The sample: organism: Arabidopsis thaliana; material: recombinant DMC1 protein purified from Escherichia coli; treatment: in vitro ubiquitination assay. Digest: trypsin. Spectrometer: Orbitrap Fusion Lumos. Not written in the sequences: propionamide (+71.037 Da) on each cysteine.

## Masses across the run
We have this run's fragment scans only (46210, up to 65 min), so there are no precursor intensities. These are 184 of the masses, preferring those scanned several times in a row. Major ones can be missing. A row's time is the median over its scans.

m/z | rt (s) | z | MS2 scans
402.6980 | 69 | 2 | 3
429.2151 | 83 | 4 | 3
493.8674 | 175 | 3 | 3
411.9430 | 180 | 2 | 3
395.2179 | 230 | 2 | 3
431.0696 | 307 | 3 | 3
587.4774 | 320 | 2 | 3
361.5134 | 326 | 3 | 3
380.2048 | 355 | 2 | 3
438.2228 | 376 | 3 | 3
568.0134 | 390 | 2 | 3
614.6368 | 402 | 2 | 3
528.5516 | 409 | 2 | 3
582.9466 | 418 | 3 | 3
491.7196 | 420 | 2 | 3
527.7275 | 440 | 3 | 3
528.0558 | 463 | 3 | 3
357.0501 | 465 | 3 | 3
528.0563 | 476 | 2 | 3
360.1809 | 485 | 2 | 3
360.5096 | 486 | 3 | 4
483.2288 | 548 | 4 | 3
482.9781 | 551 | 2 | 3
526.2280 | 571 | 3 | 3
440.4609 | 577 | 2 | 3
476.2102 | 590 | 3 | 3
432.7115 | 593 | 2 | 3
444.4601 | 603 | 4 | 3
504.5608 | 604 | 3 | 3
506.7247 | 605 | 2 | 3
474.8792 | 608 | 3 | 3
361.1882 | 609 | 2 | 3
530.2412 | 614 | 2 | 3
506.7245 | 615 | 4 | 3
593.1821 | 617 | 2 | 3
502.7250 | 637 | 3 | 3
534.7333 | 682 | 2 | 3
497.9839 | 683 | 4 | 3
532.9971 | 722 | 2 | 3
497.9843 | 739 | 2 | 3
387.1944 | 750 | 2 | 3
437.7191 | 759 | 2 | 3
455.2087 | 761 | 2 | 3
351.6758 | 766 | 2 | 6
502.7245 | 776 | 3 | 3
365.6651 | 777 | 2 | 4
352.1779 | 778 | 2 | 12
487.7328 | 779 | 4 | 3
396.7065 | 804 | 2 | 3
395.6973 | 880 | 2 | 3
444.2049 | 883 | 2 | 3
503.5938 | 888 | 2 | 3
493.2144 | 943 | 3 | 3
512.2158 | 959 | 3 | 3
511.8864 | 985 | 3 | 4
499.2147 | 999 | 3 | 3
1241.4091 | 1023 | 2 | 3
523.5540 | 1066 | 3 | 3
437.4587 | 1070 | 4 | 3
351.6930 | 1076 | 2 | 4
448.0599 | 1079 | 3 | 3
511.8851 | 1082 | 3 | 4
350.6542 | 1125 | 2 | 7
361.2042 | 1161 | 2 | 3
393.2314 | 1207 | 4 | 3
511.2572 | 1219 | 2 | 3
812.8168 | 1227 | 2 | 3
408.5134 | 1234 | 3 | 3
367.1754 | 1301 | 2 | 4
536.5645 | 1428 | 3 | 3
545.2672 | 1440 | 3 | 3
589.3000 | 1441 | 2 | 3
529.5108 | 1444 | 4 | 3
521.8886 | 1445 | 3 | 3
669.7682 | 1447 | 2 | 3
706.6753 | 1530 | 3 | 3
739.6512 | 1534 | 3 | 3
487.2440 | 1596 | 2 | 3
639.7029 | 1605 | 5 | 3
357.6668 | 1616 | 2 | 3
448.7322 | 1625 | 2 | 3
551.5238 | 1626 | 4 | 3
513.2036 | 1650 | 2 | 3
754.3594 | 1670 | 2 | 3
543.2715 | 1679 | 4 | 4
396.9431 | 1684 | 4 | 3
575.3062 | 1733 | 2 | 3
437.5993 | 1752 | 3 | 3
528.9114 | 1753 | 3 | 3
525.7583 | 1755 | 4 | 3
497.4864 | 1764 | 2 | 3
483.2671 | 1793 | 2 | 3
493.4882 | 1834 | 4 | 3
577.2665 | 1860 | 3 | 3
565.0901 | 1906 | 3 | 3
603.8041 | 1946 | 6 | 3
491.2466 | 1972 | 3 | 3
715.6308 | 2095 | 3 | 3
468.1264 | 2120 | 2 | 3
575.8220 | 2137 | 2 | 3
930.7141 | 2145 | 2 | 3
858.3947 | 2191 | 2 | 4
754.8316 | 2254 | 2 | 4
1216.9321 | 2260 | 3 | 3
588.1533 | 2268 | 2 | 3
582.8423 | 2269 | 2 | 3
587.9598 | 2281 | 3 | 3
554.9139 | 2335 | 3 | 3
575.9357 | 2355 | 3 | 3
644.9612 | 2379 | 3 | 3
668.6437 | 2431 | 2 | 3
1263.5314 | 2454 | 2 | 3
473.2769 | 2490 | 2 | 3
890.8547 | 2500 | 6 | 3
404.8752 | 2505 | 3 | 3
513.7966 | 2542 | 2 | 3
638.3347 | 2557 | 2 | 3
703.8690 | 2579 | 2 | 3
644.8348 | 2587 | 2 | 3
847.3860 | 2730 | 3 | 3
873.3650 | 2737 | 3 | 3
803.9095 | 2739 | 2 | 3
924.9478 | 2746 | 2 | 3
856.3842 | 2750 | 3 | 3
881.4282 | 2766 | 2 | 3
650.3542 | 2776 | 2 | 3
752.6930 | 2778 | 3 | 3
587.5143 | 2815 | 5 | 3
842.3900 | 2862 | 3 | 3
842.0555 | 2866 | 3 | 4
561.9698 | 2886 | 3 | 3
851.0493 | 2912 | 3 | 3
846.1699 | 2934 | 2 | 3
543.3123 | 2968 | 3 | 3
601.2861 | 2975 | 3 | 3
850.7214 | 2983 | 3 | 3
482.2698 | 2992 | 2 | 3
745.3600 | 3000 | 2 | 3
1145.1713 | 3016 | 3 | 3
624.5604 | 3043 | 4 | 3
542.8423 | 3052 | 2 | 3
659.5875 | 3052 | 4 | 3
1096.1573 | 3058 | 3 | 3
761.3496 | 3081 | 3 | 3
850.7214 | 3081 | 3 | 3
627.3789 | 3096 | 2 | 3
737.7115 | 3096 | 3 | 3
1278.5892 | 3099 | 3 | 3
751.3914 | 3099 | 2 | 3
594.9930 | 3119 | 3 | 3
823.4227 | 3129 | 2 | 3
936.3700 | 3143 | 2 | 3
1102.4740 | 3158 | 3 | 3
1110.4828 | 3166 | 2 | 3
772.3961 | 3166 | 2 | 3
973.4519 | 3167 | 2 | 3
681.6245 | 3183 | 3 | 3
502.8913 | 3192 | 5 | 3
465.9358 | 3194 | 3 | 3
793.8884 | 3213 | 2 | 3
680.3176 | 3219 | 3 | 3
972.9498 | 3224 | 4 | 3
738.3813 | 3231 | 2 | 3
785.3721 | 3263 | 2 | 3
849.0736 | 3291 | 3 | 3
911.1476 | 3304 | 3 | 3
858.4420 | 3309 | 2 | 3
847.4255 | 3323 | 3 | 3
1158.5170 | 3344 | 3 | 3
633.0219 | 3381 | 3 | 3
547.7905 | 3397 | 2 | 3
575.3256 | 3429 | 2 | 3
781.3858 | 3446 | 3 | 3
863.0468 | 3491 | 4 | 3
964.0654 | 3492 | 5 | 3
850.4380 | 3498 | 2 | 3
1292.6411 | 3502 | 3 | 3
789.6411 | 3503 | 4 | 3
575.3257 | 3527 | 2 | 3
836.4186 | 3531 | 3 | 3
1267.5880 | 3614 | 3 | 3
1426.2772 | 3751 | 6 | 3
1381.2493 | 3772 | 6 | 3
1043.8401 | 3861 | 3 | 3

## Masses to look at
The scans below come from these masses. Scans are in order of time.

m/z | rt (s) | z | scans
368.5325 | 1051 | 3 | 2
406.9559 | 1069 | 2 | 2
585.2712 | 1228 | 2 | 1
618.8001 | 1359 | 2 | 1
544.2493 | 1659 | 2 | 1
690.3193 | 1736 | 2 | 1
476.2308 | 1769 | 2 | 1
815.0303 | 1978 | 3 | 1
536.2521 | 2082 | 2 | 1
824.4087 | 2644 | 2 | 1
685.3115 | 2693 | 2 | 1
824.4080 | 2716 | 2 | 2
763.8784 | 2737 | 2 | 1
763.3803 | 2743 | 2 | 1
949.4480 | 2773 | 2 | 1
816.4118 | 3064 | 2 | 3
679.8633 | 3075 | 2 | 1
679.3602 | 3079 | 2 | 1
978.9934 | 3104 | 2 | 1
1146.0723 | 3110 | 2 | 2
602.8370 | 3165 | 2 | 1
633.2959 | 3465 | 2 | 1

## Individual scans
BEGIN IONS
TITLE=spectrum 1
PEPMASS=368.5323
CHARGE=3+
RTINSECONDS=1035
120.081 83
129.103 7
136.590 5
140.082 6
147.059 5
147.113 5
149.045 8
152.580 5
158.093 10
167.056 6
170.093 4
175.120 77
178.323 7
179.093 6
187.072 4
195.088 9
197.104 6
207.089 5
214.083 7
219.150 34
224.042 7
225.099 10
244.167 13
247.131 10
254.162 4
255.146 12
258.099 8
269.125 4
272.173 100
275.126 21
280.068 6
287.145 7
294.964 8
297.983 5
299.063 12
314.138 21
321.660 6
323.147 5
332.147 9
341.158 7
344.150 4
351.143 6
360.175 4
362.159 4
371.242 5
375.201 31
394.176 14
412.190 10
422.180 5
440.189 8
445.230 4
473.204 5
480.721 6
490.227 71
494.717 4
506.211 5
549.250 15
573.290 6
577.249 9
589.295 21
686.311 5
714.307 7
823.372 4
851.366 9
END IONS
Peptide: HGHLQCLPK [90%]
Labelled peaks: [(147.11, "y1 +K"), (244.17, "y2 +P"), (195.09, "b2 +HG"), (332.15, "b3 +H"), (445.23, "b4 +L"), (573.29, "b5 +Q"), (287.15, "b5²⁺"), (129.10, "y1-H2O"), (314.14, "b3-H2O")]

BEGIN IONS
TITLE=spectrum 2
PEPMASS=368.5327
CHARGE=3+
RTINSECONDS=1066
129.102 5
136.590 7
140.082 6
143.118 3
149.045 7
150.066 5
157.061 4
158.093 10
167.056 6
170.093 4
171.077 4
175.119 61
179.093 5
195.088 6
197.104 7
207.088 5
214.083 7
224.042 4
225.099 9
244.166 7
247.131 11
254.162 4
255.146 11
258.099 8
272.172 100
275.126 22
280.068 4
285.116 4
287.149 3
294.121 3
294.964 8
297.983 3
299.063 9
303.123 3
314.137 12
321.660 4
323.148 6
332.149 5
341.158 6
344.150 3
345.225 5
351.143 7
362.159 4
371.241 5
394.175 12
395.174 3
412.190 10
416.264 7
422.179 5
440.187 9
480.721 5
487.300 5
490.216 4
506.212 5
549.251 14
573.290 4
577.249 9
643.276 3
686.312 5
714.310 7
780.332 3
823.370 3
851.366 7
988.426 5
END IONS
Same precursor as scan 1. Recurring here: that scan's b2, b3, b5, b5²⁺ and y2.
Peptide: HGHLQCLPK [85%]
Labelled peaks: [(244.17, "y2 +PK"), (195.09, "b2 +HG"), (332.15, "b3 +H"), (573.29, "b5 +LQ"), (287.15, "b5²⁺"), (129.10, "y1-H2O"), (314.14, "b3-H2O")]

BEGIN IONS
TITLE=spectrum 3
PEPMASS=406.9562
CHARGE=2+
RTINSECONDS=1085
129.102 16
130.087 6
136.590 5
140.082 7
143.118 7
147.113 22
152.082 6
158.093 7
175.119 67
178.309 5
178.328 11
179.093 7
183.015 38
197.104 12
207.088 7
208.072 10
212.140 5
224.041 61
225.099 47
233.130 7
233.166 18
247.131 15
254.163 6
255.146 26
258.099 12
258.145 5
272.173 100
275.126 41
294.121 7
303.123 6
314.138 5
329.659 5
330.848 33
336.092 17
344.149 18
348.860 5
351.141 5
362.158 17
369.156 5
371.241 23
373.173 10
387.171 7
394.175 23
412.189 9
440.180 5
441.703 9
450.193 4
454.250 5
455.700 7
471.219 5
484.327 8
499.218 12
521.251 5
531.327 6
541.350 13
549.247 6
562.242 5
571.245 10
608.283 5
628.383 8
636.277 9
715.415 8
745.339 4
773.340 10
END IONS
Peptide: none found

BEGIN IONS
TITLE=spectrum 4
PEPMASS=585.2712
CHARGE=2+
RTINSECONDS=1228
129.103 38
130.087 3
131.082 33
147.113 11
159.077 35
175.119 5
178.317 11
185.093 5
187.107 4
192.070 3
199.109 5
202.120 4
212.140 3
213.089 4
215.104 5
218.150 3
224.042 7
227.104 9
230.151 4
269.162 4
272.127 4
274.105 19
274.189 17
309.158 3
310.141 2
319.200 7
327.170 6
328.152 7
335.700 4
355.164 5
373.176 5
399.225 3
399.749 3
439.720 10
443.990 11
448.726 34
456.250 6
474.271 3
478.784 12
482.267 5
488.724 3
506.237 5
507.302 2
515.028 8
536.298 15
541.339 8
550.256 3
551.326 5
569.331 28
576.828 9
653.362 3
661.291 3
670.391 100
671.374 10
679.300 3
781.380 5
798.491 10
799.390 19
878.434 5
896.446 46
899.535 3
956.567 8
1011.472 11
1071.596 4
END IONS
Peptide: SADPETSYTAK [99%]
Labelled peaks: [(147.11, "y1 +K"), (218.15, "y2 +A"), (319.20, "y3 +T"), (482.27, "y4 +Y"), (799.39, "y7 +ETS"), (896.45, "y8 +P"), (448.73, "y8²⁺"), (1011.47, "y9 +D"), (506.24, "y9²⁺"), (159.08, "b2 +SA"), (274.11, "b3 +D"), (129.10, "y1-H2O"), (130.09, "y1-NH3"), (327.17, "y6-NH3²⁺"), (781.38, "y7-H2O"), (878.43, "y8-H2O"), (439.72, "y8-H2O²⁺"), (131.08, "a2"), (310.14, "int PET-H2O"), (328.15, "int PET"), (679.30, "int PETSYT")]

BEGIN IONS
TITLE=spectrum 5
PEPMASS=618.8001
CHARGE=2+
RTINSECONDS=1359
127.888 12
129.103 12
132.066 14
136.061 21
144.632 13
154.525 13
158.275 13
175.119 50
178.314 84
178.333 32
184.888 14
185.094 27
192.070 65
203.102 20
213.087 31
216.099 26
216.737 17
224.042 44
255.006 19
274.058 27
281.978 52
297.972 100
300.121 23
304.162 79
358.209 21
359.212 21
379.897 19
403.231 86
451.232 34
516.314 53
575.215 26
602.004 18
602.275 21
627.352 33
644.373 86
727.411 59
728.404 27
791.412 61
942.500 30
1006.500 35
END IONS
Peptide: ETSQM(ox)QLVER [99%]
Labelled peaks: [(175.12, "y1 +R"), (304.16, "y2 +E"), (403.23, "y3 +V"), (516.31, "y4 +L"), (644.37, "y5 +Q"), (791.41, "y6 +M(ox)"), (1006.50, "y8 +SQ"), (627.35, "y5-NH3"), (727.41, "y6-CH4SO"), (451.23, "y7-H2O²⁺"), (942.50, "y8-CH4SO"), (213.09, "b2-H2O"), (300.12, "b3-H2O"), (575.22, "b5-H2O"), (203.10, "a2"), (216.10, "int SQ")]

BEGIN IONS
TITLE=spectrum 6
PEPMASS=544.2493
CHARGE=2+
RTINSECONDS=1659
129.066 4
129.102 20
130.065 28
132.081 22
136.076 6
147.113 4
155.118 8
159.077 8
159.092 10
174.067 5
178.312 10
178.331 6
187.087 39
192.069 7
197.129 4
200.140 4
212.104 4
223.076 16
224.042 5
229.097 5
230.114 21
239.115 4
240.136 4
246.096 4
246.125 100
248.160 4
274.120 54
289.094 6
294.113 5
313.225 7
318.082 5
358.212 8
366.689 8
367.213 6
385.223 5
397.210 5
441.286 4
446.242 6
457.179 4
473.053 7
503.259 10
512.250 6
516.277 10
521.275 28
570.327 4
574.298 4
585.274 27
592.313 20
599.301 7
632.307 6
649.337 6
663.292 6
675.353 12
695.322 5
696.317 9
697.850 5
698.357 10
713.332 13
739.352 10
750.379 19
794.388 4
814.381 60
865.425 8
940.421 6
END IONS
Peptide: SWTQKYAM(ox)G [99%]
Labelled peaks: [(223.08, "y2 +M(ox)G"), (294.11, "y3 +A"), (457.18, "y4 +Y"), (585.27, "y5 +K"), (713.33, "y6 +Q"), (814.38, "y7 +T"), (274.12, "b2 +SW"), (794.39, "b6"), (865.43, "b7 +A"), (159.08, "y2-CH4SO"), (230.11, "y3-CH4SO"), (521.28, "y5-CH4SO"), (649.34, "y6-CH4SO"), (750.38, "y7-CH4SO"), (246.13, "a2"), (512.25, "precursor-CH4SO²⁺"), (358.21, "int TQK"), (136.08, "Imm-Y"), (159.09, "Imm-W")]

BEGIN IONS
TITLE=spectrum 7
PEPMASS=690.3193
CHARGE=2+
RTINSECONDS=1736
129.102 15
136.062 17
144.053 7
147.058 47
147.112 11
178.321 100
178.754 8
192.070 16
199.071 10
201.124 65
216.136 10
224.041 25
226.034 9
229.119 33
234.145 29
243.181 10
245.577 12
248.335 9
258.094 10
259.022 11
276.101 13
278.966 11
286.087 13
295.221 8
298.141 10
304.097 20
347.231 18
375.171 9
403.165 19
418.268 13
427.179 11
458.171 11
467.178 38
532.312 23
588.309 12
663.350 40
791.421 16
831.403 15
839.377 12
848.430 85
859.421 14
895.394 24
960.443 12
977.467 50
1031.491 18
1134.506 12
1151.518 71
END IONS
Peptide: VECEGQMNALSK [99%]
Labelled peaks: [(147.11, "y1 +K"), (234.15, "y2 +S"), (347.23, "y3 +L"), (418.27, "y4 +A"), (532.31, "y5 +N"), (663.35, "y6 +M"), (791.42, "y7 +Q"), (848.43, "y8 +G"), (977.47, "y9 +E"), (1151.52, "y10 +C"), (229.12, "b2 +VE"), (403.17, "b3 +C"), (129.10, "y1-H2O"), (216.14, "y2-H2O"), (831.40, "y8-NH3"), (960.44, "y9-NH3"), (1134.51, "y10-NH3"), (201.12, "a2"), (375.17, "a3"), (276.10, "int EC-CO"), (286.09, "int EC-H2O"), (304.10, "int EC")]

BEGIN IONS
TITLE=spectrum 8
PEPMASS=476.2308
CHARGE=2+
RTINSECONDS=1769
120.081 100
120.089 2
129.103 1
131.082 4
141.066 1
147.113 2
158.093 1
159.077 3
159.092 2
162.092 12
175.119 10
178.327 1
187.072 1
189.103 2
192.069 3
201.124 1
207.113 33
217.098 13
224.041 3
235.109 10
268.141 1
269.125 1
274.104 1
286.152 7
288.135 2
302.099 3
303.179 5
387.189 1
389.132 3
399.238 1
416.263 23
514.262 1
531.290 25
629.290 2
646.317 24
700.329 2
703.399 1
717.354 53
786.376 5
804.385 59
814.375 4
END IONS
Peptide: FSADDIQR [99%]
Labelled peaks: [(175.12, "y1 +R"), (303.18, "y2 +Q"), (416.26, "y3 +I"), (531.29, "y4 +D"), (646.32, "y5 +D"), (717.35, "y6 +A"), (804.39, "y7 +S"), (235.11, "b2 +FS"), (158.09, "y1-NH3"), (286.15, "y2-NH3"), (399.24, "y3-NH3"), (514.26, "y4-NH3"), (629.29, "y5-NH3"), (700.33, "y6-NH3"), (786.38, "y7-H2O"), (217.10, "b2-H2O"), (288.14, "b3-H2O"), (207.11, "a2"), (131.08, "int SA-CO"), (141.07, "int SA-H2O"), (159.08, "int SA"), (187.07, "int AD"), (274.10, "int SAD"), (302.10, "int ADD"), (389.13, "int SADD"), (120.08, "Imm-F")]

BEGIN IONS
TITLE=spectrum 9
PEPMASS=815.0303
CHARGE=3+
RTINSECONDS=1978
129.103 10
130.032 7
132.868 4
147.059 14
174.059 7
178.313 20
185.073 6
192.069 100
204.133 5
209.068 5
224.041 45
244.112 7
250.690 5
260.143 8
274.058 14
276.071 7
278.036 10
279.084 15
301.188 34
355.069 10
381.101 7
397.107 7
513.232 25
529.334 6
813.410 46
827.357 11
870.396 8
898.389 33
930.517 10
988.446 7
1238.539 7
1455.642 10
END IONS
Peptide: CLLCHDAPCSQACPAQTDPGK as its M+1 isotope [90%]
Labelled peaks: [(204.13, "y2 +GK"), (301.19, "y3 +P"), (813.41, "y8"), (827.36, "b6"), (898.39, "b7 +A"), (1455.64, "b12"), (129.10, "y1-H2O"), (147.06, "a1"), (260.14, "a2"), (870.40, "a7"), (513.23, "int PAQTD")]

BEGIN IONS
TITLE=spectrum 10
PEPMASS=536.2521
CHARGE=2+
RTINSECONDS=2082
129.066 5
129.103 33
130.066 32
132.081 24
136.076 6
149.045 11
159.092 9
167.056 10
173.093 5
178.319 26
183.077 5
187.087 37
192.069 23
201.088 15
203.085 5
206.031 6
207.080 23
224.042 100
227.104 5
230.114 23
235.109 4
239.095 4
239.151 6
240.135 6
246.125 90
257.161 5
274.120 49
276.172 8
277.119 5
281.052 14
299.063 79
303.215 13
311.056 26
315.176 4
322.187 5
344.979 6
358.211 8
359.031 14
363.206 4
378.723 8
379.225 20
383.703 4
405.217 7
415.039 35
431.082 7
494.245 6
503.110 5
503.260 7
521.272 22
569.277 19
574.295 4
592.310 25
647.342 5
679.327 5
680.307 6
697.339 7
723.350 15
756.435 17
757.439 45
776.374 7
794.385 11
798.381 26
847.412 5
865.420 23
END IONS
Against scan 6, the neutral mass is about 15.99 Da lighter. Shared peaks include scan 6's b2, b6 and b7. Shifted by that mass: that scan's y2 to 207.08, y5 to 569.28, y6 to 697.34, y7 to 798.38.
Peptide: SWTQKYAMG [99%]
Labelled peaks: [(207.08, "y2 +MG"), (569.28, "y5 +KYA"), (697.34, "y6 +Q"), (798.38, "y7 +T"), (274.12, "b2 +SW"), (794.39, "b6"), (865.42, "b7 +A"), (680.31, "y6-NH3"), (776.37, "b6-H2O"), (847.41, "b7-H2O"), (246.13, "a2"), (358.21, "int TQK"), (363.21, "int KYA"), (494.25, "int KYAM"), (521.27, "int TQKY"), (136.08, "Imm-Y"), (159.09, "Imm-W")]

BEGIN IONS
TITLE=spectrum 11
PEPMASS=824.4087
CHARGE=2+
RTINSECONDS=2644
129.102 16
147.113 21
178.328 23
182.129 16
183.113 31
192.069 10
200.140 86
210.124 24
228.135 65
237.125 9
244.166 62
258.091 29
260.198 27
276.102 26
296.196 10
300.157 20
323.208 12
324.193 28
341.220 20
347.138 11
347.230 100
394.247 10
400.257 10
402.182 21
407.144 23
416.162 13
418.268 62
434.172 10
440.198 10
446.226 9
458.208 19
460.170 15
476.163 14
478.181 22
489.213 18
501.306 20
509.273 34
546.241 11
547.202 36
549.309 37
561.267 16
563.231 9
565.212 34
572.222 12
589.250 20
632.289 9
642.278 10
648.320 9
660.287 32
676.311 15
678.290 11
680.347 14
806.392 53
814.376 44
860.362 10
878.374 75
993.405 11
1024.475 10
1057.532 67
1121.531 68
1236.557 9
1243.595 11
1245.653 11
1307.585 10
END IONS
Peptide: QVIADPGGGM(ox)FISDPK [99%]
Labelled peaks: [(147.11, "y1 +K"), (244.17, "y2 +P"), (446.23, "y4 +SD"), (1024.48, "y10"), (1121.53, "y11 +P"), (561.27, "y11²⁺"), (1236.56, "y12 +D"), (1307.59, "y13 +A"), (228.14, "b2 +QV"), (341.22, "b3 +I"), (129.10, "y1-H2O"), (1057.53, "y11-CH4SO"), (1243.60, "y13-CH4SO"), (210.12, "b2-H2O"), (323.21, "b3-H2O"), (324.19, "b3-NH3"), (394.25, "b4-H2O"), (509.27, "b5-H2O"), (200.14, "a2"), (300.16, "int IAD"), (416.16, "int PGGGM(ox)"), (563.23, "int PGGGM(ox)F")]

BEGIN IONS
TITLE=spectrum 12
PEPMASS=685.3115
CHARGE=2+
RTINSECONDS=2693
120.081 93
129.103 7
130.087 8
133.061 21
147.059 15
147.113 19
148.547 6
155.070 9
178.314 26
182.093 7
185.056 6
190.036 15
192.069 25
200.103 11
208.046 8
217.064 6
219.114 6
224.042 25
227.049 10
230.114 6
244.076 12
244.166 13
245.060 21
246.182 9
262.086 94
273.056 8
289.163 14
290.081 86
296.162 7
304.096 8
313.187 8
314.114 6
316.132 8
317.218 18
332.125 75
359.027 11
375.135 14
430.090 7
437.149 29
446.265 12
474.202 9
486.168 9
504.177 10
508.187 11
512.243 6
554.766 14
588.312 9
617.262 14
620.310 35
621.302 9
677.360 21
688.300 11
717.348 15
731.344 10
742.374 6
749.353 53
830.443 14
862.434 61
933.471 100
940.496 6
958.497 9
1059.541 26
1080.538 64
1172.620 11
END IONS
Peptide: DCFALECEAVK [99%]
Labelled peaks: [(147.11, "y1 +K"), (246.18, "y2 +V"), (317.22, "y3 +A"), (446.27, "y4 +E"), (620.31, "y5 +C"), (749.35, "y6 +E"), (862.43, "y7 +L"), (933.47, "y8 +A"), (1080.54, "y9 +F"), (290.08, "b2 +DC"), (437.15, "b3 +F"), (508.19, "b4 +A"), (129.10, "y1-H2O"), (130.09, "y1-NH3"), (731.34, "y6-H2O"), (262.09, "a2"), (219.11, "int FA"), (304.10, "int EC"), (375.14, "int CEA"), (474.20, "int CEAV"), (504.18, "int ECEA"), (120.08, "Imm-F")]

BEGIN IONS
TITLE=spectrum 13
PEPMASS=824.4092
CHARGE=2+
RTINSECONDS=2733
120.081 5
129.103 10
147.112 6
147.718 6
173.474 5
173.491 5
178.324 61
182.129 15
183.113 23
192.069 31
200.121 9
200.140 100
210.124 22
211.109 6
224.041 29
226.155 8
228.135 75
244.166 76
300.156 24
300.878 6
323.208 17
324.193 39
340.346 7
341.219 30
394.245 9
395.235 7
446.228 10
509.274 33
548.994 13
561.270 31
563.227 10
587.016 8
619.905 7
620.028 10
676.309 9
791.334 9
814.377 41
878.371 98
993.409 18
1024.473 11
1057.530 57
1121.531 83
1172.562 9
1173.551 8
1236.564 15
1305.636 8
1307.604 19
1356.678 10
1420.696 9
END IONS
The same precursor as scan 11. Recurring here: scan 11's y1, y2, y4, y10, y11, y11²⁺, y12 and y13.
Peptide: QVIADPGGGM(ox)FISDPK [99%]
Labelled peaks: [(147.11, "y1 +K"), (244.17, "y2 +P"), (446.23, "y4 +SD"), (1024.47, "y10"), (1121.53, "y11 +P"), (561.27, "y11²⁺"), (1236.56, "y12 +D"), (1307.60, "y13 +A"), (1420.70, "y14 +I"), (228.14, "b2 +QV"), (341.22, "b3 +I"), (129.10, "y1-H2O"), (226.16, "y2-H2O"), (1057.53, "y11-CH4SO"), (1172.56, "y12-CH4SO"), (1356.68, "y14-CH4SO"), (210.12, "b2-H2O"), (211.11, "b2-NH3"), (323.21, "b3-H2O"), (324.19, "b3-NH3"), (394.25, "b4-H2O"), (395.24, "b4-NH3"), (509.27, "b5-H2O"), (200.14, "a2"), (300.16, "int IAD"), (563.23, "int PGGGM(ox)F"), (120.08, "Imm-F")]

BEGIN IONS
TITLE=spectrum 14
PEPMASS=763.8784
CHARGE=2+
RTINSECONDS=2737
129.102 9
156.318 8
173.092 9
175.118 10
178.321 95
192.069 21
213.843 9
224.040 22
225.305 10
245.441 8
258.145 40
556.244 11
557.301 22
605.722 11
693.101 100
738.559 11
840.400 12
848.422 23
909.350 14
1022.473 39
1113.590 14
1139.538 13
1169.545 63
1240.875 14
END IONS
Peptide: TGVVFCQYPEGVR as its M+1 isotope [99%]
Labelled peaks: [(175.12, "y1 +R"), (557.30, "y5"), (848.42, "y7 +QY"), (1022.47, "y8 +C"), (1169.55, "y9 +F"), (258.15, "b3 +TGV")]

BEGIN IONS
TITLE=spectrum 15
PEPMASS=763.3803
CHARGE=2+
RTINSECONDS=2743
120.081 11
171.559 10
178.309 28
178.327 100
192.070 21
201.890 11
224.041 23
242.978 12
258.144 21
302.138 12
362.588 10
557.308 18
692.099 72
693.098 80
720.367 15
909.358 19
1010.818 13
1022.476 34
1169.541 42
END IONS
Peptide: TGVVFCQYPEGVR [90%]
Labelled peaks: [(557.31, "y5"), (720.37, "y6 +Y"), (1022.48, "y8 +CQ"), (1169.54, "y9 +F"), (258.14, "b3 +TGV"), (120.08, "Imm-F")]

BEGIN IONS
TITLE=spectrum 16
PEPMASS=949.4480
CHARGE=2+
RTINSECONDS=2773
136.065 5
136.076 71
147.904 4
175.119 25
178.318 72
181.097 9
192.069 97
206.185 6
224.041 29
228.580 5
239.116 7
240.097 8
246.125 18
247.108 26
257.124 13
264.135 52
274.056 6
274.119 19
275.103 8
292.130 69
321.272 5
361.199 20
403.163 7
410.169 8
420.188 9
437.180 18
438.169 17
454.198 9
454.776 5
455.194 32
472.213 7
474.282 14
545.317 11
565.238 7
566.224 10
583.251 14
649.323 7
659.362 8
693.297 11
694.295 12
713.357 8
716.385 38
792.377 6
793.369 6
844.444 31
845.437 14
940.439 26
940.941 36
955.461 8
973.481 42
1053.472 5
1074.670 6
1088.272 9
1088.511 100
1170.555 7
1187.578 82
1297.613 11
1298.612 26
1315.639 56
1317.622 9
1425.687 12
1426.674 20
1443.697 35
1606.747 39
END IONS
Peptide: QYYQQVDEQGNALWR [99%]
Labelled peaks: [(175.12, "y1 +R"), (361.20, "y2 +W"), (474.28, "y3 +L"), (545.32, "y4 +A"), (659.36, "y5 +N"), (716.39, "y6 +G"), (844.44, "y7 +Q"), (973.48, "y8 +E"), (1088.51, "y9 +D"), (1187.58, "y10 +V"), (1315.64, "y11 +Q"), (1443.70, "y12 +Q"), (1606.75, "y13 +Y"), (292.13, "b2 +QY"), (455.19, "b3 +Y"), (583.25, "b4 +Q"), (1170.56, "y10-NH3"), (1298.61, "y11-NH3"), (649.32, "y11-H2O²⁺"), (1425.69, "y12-H2O"), (1426.67, "y12-NH3"), (274.12, "b2-H2O"), (275.10, "b2-NH3"), (437.18, "b3-H2O"), (438.17, "b3-NH3"), (565.24, "b4-H2O"), (566.22, "b4-NH3"), (693.30, "b5-H2O"), (264.14, "a2"), (940.44, "precursor-H2O²⁺"), (940.94, "precursor-NH3²⁺"), (257.12, "int QQ"), (420.19, "int YQQ"), (136.08, "Imm-Y")]

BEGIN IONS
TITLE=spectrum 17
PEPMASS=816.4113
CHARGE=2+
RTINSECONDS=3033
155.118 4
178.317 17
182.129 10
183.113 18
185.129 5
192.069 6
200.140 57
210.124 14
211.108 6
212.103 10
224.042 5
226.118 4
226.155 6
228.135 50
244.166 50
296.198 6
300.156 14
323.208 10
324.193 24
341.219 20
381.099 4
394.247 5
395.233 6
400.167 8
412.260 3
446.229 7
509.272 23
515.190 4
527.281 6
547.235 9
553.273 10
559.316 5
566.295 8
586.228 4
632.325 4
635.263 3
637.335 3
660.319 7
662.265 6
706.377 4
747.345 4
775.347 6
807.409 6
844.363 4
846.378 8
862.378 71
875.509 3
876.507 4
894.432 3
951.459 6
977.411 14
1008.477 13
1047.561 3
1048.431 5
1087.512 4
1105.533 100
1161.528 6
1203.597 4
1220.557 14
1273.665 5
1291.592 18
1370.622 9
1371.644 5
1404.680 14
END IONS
Against scan 11, this peptide measures about 15.99 Da lighter. Recurring here: that scan's b2, b3, y2 and y4. Moved by the same mass, divided by the ion's charge: that scan's y10 to 1008.48, y11 to 1105.53, y11²⁺ to 553.27, y12 to 1220.56, y13 to 1291.59.
Peptide: QVIADPGGGMFISDPK [99%]
Labelled peaks: [(244.17, "y2 +PK"), (446.23, "y4 +SD"), (559.32, "y5 +I"), (706.38, "y6 +F"), (894.43, "y8 +GM"), (951.46, "y9 +G"), (1008.48, "y10 +G"), (1105.53, "y11 +P"), (553.27, "y11²⁺"), (1220.56, "y12 +D"), (1291.59, "y13 +A"), (1404.68, "y14 +I"), (228.14, "b2 +QV"), (341.22, "b3 +I"), (412.26, "b4 +A"), (527.28, "b5 +D"), (226.16, "y2-H2O"), (1087.51, "y11-H2O"), (210.12, "b2-H2O"), (211.11, "b2-NH3"), (323.21, "b3-H2O"), (324.19, "b3-NH3"), (394.25, "b4-H2O"), (395.23, "b4-NH3"), (509.27, "b5-H2O"), (1370.62, "b14-H2O"), (1371.64, "b14-NH3"), (200.14, "a2"), (807.41, "precursor-H2O²⁺"), (185.13, "int IA"), (212.10, "int PGG"), (300.16, "int IAD"), (400.17, "int PGGGM"), (547.24, "int PGGGMF")]

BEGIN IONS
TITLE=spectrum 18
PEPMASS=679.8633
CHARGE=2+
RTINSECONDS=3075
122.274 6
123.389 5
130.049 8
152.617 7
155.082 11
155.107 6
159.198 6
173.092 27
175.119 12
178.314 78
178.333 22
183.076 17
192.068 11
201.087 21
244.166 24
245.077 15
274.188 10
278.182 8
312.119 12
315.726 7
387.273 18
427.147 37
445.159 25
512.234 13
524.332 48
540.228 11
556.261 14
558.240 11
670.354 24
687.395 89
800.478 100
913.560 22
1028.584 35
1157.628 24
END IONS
Peptide: EAEDILYHIVR as its M+1 isotope [99%]
Labelled peaks: [(175.12, "y1 +R"), (274.19, "y2 +V"), (387.27, "y3 +I"), (524.33, "y4 +H"), (687.40, "y5 +Y"), (800.48, "y6 +L"), (913.56, "y7 +I"), (1028.58, "y8 +D"), (1157.63, "y9 +E"), (201.09, "b2 +EA"), (445.16, "b4 +ED"), (558.24, "b5 +I"), (183.08, "b2-H2O"), (312.12, "b3-H2O"), (427.15, "b4-H2O"), (540.23, "b5-H2O"), (173.09, "a2"), (670.35, "precursor-H2O²⁺"), (245.08, "int ED")]

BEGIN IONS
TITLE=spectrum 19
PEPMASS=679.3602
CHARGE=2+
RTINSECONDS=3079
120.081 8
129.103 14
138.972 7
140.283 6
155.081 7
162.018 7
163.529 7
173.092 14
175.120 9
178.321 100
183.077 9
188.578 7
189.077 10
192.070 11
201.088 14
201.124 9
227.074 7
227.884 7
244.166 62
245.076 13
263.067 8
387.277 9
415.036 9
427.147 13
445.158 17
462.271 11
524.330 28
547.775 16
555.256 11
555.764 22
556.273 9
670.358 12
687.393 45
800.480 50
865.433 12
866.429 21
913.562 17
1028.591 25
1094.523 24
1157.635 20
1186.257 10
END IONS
Peptide: EAEDILYHIVR [99%]
Labelled peaks: [(175.12, "y1 +R"), (387.28, "y3 +IV"), (524.33, "y4 +H"), (687.39, "y5 +Y"), (800.48, "y6 +L"), (913.56, "y7 +I"), (1028.59, "y8 +D"), (1157.64, "y9 +E"), (201.09, "b2 +EA"), (445.16, "b4 +ED"), (183.08, "b2-H2O"), (427.15, "b4-H2O"), (173.09, "a2"), (670.36, "precursor-H2O²⁺")]

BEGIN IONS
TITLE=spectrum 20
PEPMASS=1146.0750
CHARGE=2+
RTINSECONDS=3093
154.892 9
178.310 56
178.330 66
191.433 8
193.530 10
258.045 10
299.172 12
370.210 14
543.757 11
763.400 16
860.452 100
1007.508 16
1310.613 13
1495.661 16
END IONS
Peptide: LANALQNAGESQSFPPYNIEK [90%]
Labelled peaks: [(763.40, "y6"), (860.45, "y7 +P"), (299.17, "b3 +LAN"), (370.21, "b4 +A")]

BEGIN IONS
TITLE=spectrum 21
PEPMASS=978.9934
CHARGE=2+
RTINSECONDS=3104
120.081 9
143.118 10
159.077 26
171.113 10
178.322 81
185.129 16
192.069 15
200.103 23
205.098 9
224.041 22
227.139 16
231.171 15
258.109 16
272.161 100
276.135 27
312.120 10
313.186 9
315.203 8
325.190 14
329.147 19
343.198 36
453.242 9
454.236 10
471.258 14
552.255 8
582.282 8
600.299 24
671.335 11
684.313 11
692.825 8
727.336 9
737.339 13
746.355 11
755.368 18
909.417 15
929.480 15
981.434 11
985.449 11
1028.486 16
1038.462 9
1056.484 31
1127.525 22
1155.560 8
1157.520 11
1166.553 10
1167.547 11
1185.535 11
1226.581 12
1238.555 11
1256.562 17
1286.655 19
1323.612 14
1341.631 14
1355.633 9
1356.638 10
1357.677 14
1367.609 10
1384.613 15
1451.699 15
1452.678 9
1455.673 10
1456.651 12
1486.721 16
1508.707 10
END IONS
Peptide: SALAQEATQQHGTQGFAVL [99%]
Labelled peaks: [(231.17, "y2 +VL"), (929.48, "y9"), (1286.66, "y12 +TQQ"), (1357.68, "y13 +A"), (1486.72, "y14 +E"), (159.08, "b2 +SA"), (272.16, "b3 +L"), (343.20, "b4 +A"), (471.26, "b5 +Q"), (600.30, "b6 +E"), (671.34, "b7 +A"), (1028.49, "b10 +TQQ"), (1323.61, "b13 +HGT"), (1451.70, "b14 +Q"), (1508.71, "b15 +G"), (325.19, "b4-H2O"), (453.24, "b5-H2O"), (454.24, "b5-NH3"), (582.28, "b6-H2O"), (755.37, "b8-NH3"), (746.36, "b15-NH3²⁺"), (315.20, "a4"), (143.12, "int AV-CO"), (171.11, "int AV"), (185.13, "int AL"), (200.10, "int AQ"), (205.10, "int GF"), (258.11, "int QE"), (276.14, "int GFA"), (313.19, "int LAQ"), (329.15, "int AQE"), (120.08, "Imm-F")]

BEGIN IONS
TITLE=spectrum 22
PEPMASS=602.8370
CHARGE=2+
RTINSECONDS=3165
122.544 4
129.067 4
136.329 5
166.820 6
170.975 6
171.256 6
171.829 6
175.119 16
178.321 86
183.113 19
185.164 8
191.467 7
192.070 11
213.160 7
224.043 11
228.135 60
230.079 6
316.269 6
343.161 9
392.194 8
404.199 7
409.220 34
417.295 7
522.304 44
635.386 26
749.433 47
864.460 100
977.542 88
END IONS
Peptide: GAVLDNIIYAR [99%]
Labelled peaks: [(175.12, "y1 +R"), (409.22, "y3 +YA"), (522.30, "y4 +I"), (635.39, "y5 +I"), (749.43, "y6 +N"), (864.46, "y7 +D"), (977.54, "y8 +L"), (129.07, "b2 +GA"), (228.14, "b3 +V"), (392.19, "y3-NH3"), (185.16, "int VL-CO"), (213.16, "int VL"), (230.08, "int DN"), (343.16, "int LDN")]

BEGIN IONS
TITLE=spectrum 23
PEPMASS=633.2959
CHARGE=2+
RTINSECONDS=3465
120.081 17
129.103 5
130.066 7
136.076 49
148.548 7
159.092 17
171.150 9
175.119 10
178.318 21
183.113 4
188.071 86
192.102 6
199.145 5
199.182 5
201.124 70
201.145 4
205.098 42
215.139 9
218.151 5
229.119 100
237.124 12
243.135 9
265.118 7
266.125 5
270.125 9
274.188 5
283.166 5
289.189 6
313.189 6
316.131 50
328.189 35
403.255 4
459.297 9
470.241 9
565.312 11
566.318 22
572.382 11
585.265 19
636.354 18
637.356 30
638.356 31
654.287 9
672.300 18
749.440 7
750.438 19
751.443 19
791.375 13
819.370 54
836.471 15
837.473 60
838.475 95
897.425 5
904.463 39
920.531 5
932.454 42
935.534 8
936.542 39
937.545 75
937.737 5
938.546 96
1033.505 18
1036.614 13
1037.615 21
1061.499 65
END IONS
Peptide: RTPDDSFLEW [99%]
Labelled peaks: [(205.10, "y1 +W"), (470.24, "b4"), (585.27, "b5 +D"), (672.30, "b6 +S"), (819.37, "b7 +F"), (932.45, "b8 +L"), (1061.50, "b9 +E"), (316.13, "y2-H2O"), (654.29, "b6-H2O"), (791.38, "a7"), (904.46, "a8"), (1033.51, "a9"), (120.08, "Imm-F"), (159.09, "Imm-W")]

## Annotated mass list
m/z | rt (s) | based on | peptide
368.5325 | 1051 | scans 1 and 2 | HGHLQCLPK
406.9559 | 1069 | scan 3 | no label
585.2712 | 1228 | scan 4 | SADPETSYTAK
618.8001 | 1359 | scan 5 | ETSQM(ox)QLVER
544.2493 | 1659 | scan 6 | SWTQKYAM(ox)G
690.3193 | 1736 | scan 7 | VECEGQMNALSK
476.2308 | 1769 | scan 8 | FSADDIQR
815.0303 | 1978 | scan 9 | CLLCHDAPCSQACPAQTDPGK as its M+1 isotope
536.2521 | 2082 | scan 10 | SWTQKYAMG
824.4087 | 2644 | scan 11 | QVIADPGGGM(ox)FISDPK
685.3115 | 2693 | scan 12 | DCFALECEAVK
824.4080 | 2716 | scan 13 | QVIADPGGGM(ox)FISDPK
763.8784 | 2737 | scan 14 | TGVVFCQYPEGVR as its M+1 isotope
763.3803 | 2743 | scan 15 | TGVVFCQYPEGVR
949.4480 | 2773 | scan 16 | QYYQQVDEQGNALWR
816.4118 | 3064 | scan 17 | QVIADPGGGMFISDPK
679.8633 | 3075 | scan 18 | EAEDILYHIVR as its M+1 isotope
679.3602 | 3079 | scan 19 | EAEDILYHIVR
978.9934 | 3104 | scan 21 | SALAQEATQQHGTQGFAVL
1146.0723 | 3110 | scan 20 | LANALQNAGESQSFPPYNIEK
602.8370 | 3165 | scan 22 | GAVLDNIIYAR
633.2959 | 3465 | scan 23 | RTPDDSFLEW